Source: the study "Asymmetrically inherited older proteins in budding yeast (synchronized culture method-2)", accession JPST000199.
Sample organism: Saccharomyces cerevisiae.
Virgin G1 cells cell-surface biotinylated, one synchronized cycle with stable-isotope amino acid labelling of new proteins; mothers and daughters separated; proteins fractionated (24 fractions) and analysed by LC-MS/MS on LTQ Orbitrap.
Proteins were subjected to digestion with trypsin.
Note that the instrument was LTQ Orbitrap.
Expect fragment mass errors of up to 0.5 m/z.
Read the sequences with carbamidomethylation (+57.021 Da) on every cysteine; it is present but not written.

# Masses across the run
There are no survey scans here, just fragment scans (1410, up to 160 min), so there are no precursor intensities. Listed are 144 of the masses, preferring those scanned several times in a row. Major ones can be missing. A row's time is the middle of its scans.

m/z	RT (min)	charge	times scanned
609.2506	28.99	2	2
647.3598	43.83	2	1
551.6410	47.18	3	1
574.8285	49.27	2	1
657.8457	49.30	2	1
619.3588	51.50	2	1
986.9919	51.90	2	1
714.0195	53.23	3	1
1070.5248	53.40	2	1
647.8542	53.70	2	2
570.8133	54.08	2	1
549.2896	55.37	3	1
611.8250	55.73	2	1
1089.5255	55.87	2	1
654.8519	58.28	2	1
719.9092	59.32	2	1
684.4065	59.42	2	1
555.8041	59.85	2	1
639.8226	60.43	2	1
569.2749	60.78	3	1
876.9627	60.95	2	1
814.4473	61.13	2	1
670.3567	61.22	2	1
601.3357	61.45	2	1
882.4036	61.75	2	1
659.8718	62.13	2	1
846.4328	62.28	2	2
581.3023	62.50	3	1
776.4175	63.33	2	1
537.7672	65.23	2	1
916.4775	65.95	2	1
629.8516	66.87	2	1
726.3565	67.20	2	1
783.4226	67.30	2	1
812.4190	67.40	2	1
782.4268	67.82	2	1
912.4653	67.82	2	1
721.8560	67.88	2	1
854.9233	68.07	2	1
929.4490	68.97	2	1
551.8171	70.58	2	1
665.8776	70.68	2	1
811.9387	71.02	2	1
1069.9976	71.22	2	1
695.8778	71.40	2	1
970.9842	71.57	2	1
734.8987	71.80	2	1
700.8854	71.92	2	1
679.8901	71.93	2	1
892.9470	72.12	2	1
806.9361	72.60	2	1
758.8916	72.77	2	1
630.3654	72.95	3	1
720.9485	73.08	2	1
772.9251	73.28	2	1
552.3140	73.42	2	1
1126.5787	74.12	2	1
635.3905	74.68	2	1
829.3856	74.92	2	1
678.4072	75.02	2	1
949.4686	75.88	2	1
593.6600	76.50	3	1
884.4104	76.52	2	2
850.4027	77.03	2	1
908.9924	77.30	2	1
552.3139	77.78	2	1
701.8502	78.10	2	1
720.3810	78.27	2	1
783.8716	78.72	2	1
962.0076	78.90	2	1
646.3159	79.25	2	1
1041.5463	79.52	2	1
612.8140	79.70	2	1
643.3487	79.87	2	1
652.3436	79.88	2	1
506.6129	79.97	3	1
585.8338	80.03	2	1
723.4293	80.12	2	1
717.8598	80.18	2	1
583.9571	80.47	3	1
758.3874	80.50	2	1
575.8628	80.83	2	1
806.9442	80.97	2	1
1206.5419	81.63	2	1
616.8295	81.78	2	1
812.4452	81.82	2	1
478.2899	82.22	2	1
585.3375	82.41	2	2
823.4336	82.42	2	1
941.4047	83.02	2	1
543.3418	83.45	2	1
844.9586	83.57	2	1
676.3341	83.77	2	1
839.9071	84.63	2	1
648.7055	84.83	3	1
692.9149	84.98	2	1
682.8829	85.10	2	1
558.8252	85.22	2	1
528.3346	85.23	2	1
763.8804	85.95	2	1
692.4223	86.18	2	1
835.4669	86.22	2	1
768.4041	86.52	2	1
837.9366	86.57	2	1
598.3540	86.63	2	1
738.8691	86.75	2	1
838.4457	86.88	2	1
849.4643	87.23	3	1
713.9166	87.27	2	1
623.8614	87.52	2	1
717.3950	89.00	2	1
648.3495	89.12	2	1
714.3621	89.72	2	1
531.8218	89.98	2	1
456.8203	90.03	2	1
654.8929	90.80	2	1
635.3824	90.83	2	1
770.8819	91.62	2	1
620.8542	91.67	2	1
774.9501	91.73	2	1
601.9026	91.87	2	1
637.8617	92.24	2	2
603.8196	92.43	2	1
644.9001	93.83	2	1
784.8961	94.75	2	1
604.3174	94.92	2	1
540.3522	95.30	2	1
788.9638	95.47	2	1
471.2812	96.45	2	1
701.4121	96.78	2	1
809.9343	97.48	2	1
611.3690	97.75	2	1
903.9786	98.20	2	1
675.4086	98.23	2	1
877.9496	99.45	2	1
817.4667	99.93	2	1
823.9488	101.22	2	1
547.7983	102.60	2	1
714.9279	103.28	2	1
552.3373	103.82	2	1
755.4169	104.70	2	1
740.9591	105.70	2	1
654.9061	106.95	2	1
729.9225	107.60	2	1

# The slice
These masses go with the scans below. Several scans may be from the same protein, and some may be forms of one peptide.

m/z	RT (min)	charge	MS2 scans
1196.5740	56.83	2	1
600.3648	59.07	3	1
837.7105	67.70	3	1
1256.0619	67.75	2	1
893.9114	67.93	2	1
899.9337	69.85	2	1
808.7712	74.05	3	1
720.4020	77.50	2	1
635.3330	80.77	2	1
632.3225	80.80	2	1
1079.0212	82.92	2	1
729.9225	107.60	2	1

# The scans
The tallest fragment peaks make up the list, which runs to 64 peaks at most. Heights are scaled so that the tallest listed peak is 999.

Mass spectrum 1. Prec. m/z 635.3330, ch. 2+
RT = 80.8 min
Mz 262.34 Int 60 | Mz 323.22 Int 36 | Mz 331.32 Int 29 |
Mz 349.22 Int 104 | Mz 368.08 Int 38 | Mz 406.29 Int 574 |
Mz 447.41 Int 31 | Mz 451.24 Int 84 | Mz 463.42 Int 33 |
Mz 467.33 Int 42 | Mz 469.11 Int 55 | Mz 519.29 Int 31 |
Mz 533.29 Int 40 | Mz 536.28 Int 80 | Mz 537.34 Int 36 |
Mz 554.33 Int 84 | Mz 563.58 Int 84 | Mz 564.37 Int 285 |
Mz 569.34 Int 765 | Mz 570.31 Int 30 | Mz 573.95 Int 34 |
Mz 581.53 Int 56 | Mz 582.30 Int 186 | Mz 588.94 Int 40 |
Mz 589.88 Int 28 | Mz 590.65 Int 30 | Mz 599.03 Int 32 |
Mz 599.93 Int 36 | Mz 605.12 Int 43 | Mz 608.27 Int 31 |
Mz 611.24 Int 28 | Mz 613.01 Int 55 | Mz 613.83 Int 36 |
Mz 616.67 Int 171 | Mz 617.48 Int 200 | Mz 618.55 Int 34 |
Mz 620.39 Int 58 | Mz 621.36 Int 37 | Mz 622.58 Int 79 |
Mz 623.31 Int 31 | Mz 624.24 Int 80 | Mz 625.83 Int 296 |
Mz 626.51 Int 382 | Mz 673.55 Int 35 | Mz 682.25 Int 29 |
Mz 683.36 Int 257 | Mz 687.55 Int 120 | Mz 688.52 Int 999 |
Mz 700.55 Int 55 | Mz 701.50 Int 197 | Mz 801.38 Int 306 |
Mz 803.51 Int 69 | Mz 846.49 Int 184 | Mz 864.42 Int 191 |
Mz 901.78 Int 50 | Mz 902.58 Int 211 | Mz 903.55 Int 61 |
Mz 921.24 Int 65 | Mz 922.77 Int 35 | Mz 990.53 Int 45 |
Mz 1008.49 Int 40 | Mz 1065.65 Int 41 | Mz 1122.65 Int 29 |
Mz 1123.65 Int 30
Ranking: {"FGYTILYGSSR[+6.0201]": "secure"}
Marked peaks: 688.52 [y(6)] | 801.38 [y(7)] | 902.58 [y(8)] | 1065.65 [y(9)] | 1122.65 [y(10)] | 368.08 [b(3)] | 469.11 [b(4)] | 582.30 [b(5)] | 451.24 [b(4)-H2O] | 564.37 [b(5)-H2O] | 554.33 [a(5)] | 626.51 [precursor-H2O^2] | 903.55 [y(8) 13C]

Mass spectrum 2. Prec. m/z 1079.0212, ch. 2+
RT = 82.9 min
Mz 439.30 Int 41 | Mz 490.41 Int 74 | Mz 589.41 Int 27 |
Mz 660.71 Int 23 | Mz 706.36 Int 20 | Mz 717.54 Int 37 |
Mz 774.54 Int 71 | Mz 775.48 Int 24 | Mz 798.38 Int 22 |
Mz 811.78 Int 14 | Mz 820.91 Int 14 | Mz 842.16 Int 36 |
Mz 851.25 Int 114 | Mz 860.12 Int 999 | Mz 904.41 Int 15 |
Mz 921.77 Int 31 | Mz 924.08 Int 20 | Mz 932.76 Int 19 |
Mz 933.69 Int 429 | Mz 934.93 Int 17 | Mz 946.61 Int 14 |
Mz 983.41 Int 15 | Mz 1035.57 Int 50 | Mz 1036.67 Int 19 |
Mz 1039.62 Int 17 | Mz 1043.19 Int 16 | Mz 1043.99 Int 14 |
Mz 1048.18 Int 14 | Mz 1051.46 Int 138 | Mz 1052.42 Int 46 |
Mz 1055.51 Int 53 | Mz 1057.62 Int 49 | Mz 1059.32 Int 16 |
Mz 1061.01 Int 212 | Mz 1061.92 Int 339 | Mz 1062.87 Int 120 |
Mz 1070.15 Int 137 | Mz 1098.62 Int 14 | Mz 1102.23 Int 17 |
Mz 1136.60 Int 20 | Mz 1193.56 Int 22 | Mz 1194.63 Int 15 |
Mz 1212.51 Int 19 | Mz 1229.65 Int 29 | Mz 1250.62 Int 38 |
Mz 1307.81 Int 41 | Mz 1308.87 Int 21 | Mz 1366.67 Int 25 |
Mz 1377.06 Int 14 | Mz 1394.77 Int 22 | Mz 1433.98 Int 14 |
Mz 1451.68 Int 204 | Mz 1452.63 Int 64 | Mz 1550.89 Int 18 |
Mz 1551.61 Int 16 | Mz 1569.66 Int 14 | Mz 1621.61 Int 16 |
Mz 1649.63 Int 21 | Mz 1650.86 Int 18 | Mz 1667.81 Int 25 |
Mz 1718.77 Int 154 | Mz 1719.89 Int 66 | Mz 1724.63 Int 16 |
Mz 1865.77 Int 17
Ranking: {"QYFPGIGSGGGTNFGGAVGTANK": "secure"}
Marked peaks: 490.41 [y(5)] | 589.41 [y(6)] | 660.71 [y(7)] | 717.54 [y(8)] | 774.54 [y(9)] | 921.77 [y(10)] | 1035.57 [y(11)] | 1193.56 [y(13)] | 1250.62 [y(14)] | 1307.81 [y(15)] | 1394.77 [y(16)] | 1451.68 [y(17)] | 1718.77 [y(20)] | 860.12 [y(20)^2] | 933.69 [y(21)^2] | 439.30 [b(3)] | 1667.81 [b(18)] | 851.25 [y(20)-H2O^2] | 1366.67 [b(14)-NH3] | 1070.15 [precursor-H2O^2] | 775.48 [y(9) 13C] | 1036.67 [y(11) 13C] | 1194.63 [y(13) 13C] | 1308.87 [y(15) 13C] | 1452.63 [y(17) 13C] | 1719.89 [y(20) 13C]

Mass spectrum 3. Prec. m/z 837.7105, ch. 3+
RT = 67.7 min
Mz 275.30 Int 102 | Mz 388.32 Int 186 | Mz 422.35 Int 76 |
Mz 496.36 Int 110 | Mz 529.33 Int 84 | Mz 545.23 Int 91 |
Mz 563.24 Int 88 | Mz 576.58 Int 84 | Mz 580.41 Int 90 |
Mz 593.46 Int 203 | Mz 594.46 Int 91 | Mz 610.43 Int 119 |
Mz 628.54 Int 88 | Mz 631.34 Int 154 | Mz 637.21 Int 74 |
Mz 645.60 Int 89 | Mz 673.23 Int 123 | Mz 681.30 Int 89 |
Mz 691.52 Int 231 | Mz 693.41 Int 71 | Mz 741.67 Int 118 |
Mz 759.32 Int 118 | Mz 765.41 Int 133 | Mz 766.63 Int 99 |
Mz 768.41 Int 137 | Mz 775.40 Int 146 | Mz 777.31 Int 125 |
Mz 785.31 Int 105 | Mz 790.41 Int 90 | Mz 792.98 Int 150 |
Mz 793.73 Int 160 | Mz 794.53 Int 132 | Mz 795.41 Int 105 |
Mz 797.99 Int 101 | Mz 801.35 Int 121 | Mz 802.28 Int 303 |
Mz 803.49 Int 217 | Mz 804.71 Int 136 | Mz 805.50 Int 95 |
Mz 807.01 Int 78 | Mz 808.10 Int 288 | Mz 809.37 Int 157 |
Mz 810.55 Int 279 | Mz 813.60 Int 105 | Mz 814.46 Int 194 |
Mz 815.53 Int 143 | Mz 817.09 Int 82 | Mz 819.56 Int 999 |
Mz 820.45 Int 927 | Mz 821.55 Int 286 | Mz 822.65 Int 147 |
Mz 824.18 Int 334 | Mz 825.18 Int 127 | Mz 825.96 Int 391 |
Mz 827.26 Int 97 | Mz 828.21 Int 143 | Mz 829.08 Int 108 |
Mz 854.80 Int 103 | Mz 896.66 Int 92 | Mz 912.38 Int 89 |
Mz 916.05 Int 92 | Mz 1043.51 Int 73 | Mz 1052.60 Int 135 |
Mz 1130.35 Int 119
Ranking: {"QNSYTSSSSSTPMSAVQSSVSSSSK": "probable"}
Marked peaks: 691.52 [y(14)^2] | 785.31 [y(16)^2] | 1052.60 [b(21)^2] | 1043.51 [b(21)-H2O^2] | 681.30 [y(7) or b(6)] | 768.41 [y(8) or b(7)] | 916.05 [y(19)^2 or b(18)^2]

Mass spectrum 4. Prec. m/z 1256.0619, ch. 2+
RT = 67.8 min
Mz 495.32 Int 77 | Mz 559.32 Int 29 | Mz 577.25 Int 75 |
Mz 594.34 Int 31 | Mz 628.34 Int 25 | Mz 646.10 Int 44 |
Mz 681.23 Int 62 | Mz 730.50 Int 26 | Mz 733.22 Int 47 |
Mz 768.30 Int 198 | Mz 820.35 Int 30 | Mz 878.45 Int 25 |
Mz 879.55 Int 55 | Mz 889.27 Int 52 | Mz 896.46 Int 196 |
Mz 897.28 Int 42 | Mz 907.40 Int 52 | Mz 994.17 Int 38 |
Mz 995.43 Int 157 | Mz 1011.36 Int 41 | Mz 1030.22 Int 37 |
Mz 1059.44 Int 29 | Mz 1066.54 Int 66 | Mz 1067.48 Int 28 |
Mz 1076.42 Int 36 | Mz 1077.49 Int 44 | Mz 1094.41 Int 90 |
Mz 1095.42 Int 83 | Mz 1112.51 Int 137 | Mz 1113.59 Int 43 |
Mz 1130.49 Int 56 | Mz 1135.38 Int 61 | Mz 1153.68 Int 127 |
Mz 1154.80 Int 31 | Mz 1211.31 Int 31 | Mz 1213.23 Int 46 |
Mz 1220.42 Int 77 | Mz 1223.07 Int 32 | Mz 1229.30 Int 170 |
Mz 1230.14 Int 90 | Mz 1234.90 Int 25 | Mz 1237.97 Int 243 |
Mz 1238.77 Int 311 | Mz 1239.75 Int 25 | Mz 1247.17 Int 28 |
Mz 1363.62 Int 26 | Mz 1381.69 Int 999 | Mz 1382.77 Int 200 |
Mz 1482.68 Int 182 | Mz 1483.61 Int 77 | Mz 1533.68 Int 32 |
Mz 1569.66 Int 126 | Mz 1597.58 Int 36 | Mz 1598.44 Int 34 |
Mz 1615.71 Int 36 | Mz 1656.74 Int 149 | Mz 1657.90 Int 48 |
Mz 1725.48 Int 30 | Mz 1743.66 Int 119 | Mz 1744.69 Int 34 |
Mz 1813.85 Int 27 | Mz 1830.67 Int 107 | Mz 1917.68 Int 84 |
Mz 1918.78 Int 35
Ranking: {"QNSYTSSSSSTPMSAVQSSVSSSSK": "secure"}
Marked peaks: 495.32 [y(5)] | 896.46 [y(9)] | 995.43 [y(10)] | 1066.54 [y(11)] | 1153.68 [y(12)] | 1381.69 [y(14)] | 1482.68 [y(15)] | 1569.66 [y(16)] | 1656.74 [y(17)] | 1130.49 [b(11)] | 1615.71 [b(16)] | 878.45 [y(9)-H2O] | 1363.62 [y(14)-H2O] | 1011.36 [b(10)-H2O] | 1112.51 [b(11)-H2O] | 1597.58 [b(16)-H2O] | 768.30 [y(8) or b(7)] | 1743.66 [y(18) or b(17)] | 1830.67 [y(19) or b(18)] | 1917.68 [b(19) or y(20)] | 1247.17 [precursor-H2O^2] | 897.28 [y(9) 13C] | 1067.48 [y(11) 13C] | 1113.59 [b(11)-H2O 13C] | 1154.80 [y(12) 13C] | 1382.77 [y(14) 13C] | 1483.61 [y(15) 13C] | 1598.44 [b(16)-H2O 13C] | 1657.90 [y(17) 13C]

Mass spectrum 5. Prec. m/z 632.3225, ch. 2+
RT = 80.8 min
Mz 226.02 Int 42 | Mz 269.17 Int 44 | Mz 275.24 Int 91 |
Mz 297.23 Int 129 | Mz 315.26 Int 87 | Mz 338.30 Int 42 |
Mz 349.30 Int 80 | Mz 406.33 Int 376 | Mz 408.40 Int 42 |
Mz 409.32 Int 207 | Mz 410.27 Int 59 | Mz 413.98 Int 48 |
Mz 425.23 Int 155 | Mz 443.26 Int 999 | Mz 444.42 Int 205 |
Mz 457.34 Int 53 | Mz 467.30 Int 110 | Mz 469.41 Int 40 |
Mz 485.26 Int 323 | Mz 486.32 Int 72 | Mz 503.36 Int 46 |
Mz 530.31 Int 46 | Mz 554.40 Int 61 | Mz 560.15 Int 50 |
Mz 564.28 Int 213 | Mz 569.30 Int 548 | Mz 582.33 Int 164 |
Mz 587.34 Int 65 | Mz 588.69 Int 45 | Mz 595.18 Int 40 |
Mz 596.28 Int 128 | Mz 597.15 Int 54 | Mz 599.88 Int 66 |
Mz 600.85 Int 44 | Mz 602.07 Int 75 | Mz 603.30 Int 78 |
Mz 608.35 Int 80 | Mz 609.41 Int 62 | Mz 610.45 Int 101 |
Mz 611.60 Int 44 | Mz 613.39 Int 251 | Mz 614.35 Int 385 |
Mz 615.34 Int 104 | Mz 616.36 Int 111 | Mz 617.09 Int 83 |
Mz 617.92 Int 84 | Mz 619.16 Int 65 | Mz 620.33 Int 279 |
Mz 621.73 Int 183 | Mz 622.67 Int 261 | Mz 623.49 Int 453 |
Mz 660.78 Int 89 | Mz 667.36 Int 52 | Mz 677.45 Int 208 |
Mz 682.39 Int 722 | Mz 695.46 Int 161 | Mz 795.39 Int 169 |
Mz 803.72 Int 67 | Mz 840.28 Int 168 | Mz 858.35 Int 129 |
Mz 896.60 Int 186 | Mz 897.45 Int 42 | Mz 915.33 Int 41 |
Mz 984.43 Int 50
Against scan 1, this peptide measures about 6.02 Da lighter. Recurring here: scan 1's b(4) and b(5). Moved by the same mass: scan 1's y(6) to 682.39, y(7) to 795.39, y(8) to 896.60.
Ranking: {"FGYTILYGSSR": "secure"}
Marked peaks: 349.30 [y(3)] | 406.33 [y(4)] | 569.30 [y(5)] | 682.39 [y(6)] | 795.39 [y(7)] | 896.60 [y(8)] | 530.31 [y(9)^2] | 469.41 [b(4)] | 582.33 [b(5)] | 695.46 [b(6)] | 858.35 [b(7)] | 915.33 [b(8)] | 564.28 [b(5)-H2O] | 677.45 [b(6)-H2O] | 984.43 [b(9)-H2O] | 554.40 [a(5)] | 623.49 [precursor-H2O^2]

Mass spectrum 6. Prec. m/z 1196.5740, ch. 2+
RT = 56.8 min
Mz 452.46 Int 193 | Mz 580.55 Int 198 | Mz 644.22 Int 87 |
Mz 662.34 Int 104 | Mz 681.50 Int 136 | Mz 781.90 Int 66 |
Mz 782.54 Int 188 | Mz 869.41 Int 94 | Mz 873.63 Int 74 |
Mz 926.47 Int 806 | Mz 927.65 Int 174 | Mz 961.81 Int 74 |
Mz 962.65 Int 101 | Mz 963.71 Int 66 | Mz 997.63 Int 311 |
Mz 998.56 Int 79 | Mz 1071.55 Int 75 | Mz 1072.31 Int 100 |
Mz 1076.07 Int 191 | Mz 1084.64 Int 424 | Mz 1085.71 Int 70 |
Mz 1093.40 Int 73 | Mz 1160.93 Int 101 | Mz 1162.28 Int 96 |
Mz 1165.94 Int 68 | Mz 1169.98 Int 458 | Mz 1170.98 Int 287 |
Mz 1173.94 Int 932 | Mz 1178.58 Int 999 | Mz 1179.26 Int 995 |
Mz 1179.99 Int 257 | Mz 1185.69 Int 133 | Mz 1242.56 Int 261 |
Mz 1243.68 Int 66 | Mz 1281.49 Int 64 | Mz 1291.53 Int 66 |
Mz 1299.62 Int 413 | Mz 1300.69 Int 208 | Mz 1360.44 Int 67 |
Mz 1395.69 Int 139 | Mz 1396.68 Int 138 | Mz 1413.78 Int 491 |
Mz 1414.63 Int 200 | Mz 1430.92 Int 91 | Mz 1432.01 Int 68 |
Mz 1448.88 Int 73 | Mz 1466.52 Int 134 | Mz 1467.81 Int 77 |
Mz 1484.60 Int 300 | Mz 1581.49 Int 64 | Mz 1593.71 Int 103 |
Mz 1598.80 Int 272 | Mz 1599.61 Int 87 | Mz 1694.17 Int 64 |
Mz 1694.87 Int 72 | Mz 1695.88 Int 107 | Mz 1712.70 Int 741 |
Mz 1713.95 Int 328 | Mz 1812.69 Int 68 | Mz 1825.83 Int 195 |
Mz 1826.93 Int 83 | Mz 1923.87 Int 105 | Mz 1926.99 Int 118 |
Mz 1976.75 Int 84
Ranking: {"YSNTTINNANGGTSAGSTTGAALSR[+6.0201]": "secure"}
Marked peaks: 452.46 [y(4)] | 580.55 [y(6)] | 681.50 [y(7)] | 782.54 [y(8)] | 869.41 [y(9)] | 926.47 [y(10)] | 997.63 [y(11)] | 1084.64 [y(12)] | 1185.69 [y(13)] | 1242.56 [y(14)] | 1299.62 [y(15)] | 1413.78 [y(16)] | 1484.60 [y(17)] | 1598.80 [y(18)] | 1712.70 [y(19)] | 1825.83 [y(20)] | 1926.99 [y(21)] | 1071.55 [y(23)^2] | 1093.40 [b(10)] | 1395.69 [b(14)] | 1466.52 [b(15)] | 1812.69 [b(19)] | 1281.49 [y(15)-H2O] | 1467.81 [y(17)-NH3] | 1695.88 [y(19)-NH3] | 662.34 [b(6)-H2O] | 962.65 [b(9)-NH3] | 1291.53 [b(13)-NH3] | 1448.88 [b(15)-H2O] | 1593.71 [b(17)-NH3] | 1923.87 [b(21)-NH3] | 927.65 [y(10) 13C] | 963.71 [b(9)-NH3 13C] | 998.56 [y(11) 13C] | 1085.71 [y(12) 13C] | 1243.68 [y(14) 13C] | 1300.69 [y(15) 13C] | 1396.68 [b(14) 13C] | 1414.63 [y(16) 13C] | 1599.61 [y(18) 13C] | 1826.93 [y(20) 13C]

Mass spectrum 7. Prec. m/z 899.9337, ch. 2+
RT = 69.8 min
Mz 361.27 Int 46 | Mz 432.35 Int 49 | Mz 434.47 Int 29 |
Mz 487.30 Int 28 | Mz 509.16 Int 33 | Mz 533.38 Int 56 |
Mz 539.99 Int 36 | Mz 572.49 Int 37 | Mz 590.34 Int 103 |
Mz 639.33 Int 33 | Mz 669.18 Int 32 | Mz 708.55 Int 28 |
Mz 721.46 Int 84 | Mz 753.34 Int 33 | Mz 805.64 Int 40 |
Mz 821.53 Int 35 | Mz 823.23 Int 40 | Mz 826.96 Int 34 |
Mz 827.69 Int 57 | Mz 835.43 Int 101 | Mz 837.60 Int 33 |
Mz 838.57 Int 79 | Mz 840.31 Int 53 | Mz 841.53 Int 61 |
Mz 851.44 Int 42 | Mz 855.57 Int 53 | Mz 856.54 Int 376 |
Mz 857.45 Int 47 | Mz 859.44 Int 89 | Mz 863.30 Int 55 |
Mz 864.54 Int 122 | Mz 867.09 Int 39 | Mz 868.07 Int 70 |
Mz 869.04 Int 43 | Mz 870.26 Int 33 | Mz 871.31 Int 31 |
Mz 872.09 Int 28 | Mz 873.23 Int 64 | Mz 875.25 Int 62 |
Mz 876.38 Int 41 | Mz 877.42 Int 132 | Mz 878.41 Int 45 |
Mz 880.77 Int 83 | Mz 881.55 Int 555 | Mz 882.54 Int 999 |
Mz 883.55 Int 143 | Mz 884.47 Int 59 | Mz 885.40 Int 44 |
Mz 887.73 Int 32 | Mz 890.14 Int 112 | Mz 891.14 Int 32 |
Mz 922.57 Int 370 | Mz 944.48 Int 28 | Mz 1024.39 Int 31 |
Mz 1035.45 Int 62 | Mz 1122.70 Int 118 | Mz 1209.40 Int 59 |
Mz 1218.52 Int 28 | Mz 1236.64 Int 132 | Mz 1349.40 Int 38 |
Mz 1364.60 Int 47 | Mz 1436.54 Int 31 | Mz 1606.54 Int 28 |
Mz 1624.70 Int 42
Ranking: {"STSSSINSISNMGTSAVR": "secure"}
Marked peaks: 432.35 [y(4)] | 533.38 [y(5)] | 590.34 [y(6)] | 721.46 [y(7)] | 835.43 [y(8)] | 922.57 [y(9)] | 1035.45 [y(10)] | 1122.70 [y(11)] | 1236.64 [y(12)] | 856.54 [y(17)^2] | 877.42 [b(9)] | 1209.40 [b(12)] | 1624.70 [b(17)] | 572.49 [y(6)-H2O] | 1218.52 [y(12)-H2O] | 859.44 [b(9)-H2O] | 878.41 [b(9) 13C]

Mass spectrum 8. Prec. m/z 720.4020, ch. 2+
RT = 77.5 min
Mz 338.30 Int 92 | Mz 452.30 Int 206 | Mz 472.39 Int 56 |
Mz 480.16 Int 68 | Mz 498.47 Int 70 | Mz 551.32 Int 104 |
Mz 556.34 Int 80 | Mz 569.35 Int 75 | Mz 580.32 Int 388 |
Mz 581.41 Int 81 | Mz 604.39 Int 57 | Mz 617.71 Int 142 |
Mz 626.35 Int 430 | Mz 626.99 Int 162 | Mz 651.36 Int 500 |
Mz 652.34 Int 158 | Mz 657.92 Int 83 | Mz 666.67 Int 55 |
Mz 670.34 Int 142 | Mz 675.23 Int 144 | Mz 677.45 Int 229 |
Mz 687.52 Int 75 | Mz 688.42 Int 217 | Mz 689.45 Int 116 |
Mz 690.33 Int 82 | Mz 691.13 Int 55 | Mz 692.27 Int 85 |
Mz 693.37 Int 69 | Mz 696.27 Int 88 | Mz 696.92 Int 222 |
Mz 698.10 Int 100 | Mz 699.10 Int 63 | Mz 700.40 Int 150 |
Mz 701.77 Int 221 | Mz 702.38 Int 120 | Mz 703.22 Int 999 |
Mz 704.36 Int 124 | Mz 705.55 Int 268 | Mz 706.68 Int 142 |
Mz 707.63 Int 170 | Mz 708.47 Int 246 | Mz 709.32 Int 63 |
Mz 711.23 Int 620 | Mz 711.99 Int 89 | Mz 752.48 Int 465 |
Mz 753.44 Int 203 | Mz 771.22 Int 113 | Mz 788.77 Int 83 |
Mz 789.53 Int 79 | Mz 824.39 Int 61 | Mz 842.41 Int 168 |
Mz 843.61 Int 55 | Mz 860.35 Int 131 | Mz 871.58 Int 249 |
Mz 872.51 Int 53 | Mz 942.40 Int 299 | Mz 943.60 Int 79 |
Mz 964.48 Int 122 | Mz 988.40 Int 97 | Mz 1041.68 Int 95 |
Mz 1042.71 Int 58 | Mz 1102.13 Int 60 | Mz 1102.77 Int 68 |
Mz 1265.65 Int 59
Ranking: no reliable match

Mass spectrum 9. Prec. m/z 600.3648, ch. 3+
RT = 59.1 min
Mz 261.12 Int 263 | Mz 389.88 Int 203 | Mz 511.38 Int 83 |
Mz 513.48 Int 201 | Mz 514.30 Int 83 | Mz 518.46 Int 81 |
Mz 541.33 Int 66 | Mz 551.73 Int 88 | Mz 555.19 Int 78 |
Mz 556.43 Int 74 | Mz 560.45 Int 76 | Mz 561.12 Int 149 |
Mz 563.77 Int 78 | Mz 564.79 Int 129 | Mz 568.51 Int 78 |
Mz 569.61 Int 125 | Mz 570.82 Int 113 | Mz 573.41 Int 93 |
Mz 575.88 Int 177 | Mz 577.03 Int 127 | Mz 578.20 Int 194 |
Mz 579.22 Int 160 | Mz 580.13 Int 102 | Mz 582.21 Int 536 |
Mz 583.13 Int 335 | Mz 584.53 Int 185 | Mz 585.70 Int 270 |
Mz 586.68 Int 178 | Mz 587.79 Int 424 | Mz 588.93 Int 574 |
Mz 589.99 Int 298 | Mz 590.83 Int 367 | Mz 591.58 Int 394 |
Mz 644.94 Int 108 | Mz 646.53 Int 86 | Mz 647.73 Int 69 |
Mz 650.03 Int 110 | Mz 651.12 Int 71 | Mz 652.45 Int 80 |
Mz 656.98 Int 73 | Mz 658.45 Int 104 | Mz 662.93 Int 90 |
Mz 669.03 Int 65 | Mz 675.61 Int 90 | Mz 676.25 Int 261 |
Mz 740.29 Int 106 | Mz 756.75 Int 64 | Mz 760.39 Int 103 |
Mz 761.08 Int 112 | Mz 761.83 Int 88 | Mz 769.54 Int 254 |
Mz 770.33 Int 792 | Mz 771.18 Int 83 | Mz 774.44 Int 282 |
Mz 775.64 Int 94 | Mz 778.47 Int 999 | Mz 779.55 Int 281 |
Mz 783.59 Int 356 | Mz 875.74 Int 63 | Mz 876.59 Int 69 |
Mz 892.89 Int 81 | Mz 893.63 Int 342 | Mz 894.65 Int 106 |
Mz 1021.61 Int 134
Ranking: {"[-17.0265]-QVLRVTLNLKYLIDK": "probable"}
Marked peaks: 560.45 [y(9)^2] | 769.54 [b(13)^2] | 513.48 [b(13)^3]

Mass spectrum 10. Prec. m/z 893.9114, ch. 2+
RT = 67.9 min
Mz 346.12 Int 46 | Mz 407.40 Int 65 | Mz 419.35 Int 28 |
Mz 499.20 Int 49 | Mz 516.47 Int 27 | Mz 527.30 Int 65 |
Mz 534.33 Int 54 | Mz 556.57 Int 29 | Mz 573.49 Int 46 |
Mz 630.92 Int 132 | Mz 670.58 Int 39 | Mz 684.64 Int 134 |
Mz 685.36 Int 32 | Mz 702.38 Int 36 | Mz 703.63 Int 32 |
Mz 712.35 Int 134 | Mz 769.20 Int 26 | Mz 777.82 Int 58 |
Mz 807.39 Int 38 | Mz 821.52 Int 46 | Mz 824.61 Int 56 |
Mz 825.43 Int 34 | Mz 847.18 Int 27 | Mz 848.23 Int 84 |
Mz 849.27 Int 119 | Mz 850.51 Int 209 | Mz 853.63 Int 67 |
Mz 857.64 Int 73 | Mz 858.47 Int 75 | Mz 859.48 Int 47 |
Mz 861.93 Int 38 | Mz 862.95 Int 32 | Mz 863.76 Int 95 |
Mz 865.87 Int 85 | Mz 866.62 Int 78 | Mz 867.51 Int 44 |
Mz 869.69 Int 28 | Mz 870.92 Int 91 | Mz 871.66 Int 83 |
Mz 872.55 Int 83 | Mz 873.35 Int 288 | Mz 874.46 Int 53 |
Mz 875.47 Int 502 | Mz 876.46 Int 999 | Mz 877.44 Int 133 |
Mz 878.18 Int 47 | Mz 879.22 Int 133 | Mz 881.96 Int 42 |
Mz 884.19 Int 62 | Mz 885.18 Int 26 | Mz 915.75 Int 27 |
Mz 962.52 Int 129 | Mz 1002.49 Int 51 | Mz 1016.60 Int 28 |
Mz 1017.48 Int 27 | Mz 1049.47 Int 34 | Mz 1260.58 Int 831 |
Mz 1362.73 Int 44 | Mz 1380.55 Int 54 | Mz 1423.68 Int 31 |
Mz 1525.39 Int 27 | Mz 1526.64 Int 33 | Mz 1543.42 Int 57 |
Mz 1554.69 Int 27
Ranking: {"MTMYPNSPANSSVYPK": "secure"}
Marked peaks: 407.40 [y(3)] | 962.52 [y(9)] | 1049.47 [y(10)] | 1260.58 [y(12)] | 630.92 [y(12)^2] | 1423.68 [y(13)] | 712.35 [y(13)^2] | 1554.69 [y(14)] | 527.30 [b(4)] | 1380.55 [b(13)] | 346.12 [b(3)-H2O] | 807.39 [b(7)-H2O] | 1362.73 [b(13)-H2O] | 1526.64 [b(14)-NH3] | 499.20 [a(4)]

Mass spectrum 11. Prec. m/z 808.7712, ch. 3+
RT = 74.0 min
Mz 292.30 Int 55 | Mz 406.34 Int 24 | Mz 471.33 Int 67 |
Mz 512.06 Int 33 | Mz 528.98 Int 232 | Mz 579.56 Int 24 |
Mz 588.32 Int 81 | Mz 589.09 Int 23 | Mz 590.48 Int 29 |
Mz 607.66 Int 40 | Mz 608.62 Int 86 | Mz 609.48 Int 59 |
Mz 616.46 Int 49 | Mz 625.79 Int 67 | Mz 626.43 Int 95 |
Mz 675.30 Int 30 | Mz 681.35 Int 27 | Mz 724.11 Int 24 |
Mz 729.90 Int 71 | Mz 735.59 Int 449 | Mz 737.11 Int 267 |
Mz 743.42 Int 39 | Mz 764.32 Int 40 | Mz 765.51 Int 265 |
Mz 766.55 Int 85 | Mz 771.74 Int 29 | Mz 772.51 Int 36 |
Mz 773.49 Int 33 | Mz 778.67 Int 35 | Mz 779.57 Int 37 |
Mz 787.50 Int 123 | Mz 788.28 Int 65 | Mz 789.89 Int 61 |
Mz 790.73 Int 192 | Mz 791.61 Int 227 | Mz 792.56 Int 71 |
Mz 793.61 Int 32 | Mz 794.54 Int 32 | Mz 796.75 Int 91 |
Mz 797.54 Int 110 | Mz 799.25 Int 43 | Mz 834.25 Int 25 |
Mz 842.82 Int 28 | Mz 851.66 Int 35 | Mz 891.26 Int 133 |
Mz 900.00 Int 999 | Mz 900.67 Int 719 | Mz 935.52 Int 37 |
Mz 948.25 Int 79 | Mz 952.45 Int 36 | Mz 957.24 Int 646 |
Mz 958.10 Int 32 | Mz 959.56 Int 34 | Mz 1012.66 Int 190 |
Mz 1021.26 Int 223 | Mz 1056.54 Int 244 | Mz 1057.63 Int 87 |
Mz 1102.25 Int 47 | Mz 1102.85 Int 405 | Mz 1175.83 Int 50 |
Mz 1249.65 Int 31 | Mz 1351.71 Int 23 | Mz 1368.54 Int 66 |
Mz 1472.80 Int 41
Ranking: unassigned

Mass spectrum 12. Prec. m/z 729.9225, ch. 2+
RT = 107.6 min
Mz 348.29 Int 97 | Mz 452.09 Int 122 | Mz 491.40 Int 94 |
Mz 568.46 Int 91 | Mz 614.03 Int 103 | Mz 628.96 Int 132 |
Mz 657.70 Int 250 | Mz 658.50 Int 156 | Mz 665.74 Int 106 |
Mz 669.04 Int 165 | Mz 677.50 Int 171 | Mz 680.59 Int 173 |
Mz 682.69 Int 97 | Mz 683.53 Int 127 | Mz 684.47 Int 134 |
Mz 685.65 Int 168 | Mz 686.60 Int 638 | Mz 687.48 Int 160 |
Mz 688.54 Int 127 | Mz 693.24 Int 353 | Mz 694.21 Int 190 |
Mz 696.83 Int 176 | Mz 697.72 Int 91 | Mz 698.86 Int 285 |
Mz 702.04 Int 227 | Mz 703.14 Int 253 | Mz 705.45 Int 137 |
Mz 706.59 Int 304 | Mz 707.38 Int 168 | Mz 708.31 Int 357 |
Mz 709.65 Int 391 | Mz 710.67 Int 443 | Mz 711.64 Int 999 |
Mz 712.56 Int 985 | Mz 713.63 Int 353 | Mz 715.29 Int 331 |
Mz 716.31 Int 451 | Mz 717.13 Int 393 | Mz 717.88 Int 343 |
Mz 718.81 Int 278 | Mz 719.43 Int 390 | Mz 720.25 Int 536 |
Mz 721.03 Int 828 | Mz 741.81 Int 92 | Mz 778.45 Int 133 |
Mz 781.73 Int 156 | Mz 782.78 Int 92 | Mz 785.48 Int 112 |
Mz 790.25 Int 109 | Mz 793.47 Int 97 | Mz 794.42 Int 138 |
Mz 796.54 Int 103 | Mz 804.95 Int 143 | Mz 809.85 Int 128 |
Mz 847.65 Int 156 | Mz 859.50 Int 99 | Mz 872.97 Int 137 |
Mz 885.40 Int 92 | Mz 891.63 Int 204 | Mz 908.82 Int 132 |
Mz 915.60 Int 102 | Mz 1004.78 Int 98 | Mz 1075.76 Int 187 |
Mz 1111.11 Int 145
Ranking: {"QAAIALLTMVVNSK": "probable"}
Marked peaks: 348.29 [y(3)] | 677.50 [y(6)] | 778.45 [y(7)] | 891.63 [y(8)] | 1004.78 [y(9)] | 1075.76 [y(10)] | 568.46 [b(6)] | 721.03 [precursor-H2O^2]

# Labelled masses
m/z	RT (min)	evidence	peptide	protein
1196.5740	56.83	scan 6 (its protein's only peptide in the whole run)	YSNTTINNANGGTSAGSTTGAALSR[+6.0201]	VHS2 (rests on one peptide)
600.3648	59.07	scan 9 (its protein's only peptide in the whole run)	[-17.0265]-QVLRVTLNLKYLIDK	YVC1 (rests on one peptide)
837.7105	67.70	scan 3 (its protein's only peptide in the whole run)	QNSYTSSSSSTPMSAVQSSVSSSSK	TRS120 (rests on one peptide)
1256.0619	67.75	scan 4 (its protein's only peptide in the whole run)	QNSYTSSSSSTPMSAVQSSVSSSSK	TRS120 (rests on one peptide)
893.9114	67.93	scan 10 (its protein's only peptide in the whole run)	MTMYPNSPANSSVYPK	MRS2 (rests on one peptide)
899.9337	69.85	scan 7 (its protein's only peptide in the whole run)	STSSSINSISNMGTSAVR	GYP1 (rests on one peptide)
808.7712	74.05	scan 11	not assigned	-
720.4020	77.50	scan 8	not assigned	-
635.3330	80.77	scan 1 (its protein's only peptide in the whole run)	FGYTILYGSSR[+6.0201]	TPS3 (rests on one peptide)
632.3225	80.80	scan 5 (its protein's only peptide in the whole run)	FGYTILYGSSR	TPS3 (rests on one peptide)
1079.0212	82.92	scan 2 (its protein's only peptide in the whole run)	QYFPGIGSGGGTNFGGAVGTANK	NUD1 (rests on one peptide)
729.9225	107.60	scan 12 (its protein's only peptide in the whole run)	QAAIALLTMVVNSK	STO1 (rests on one peptide)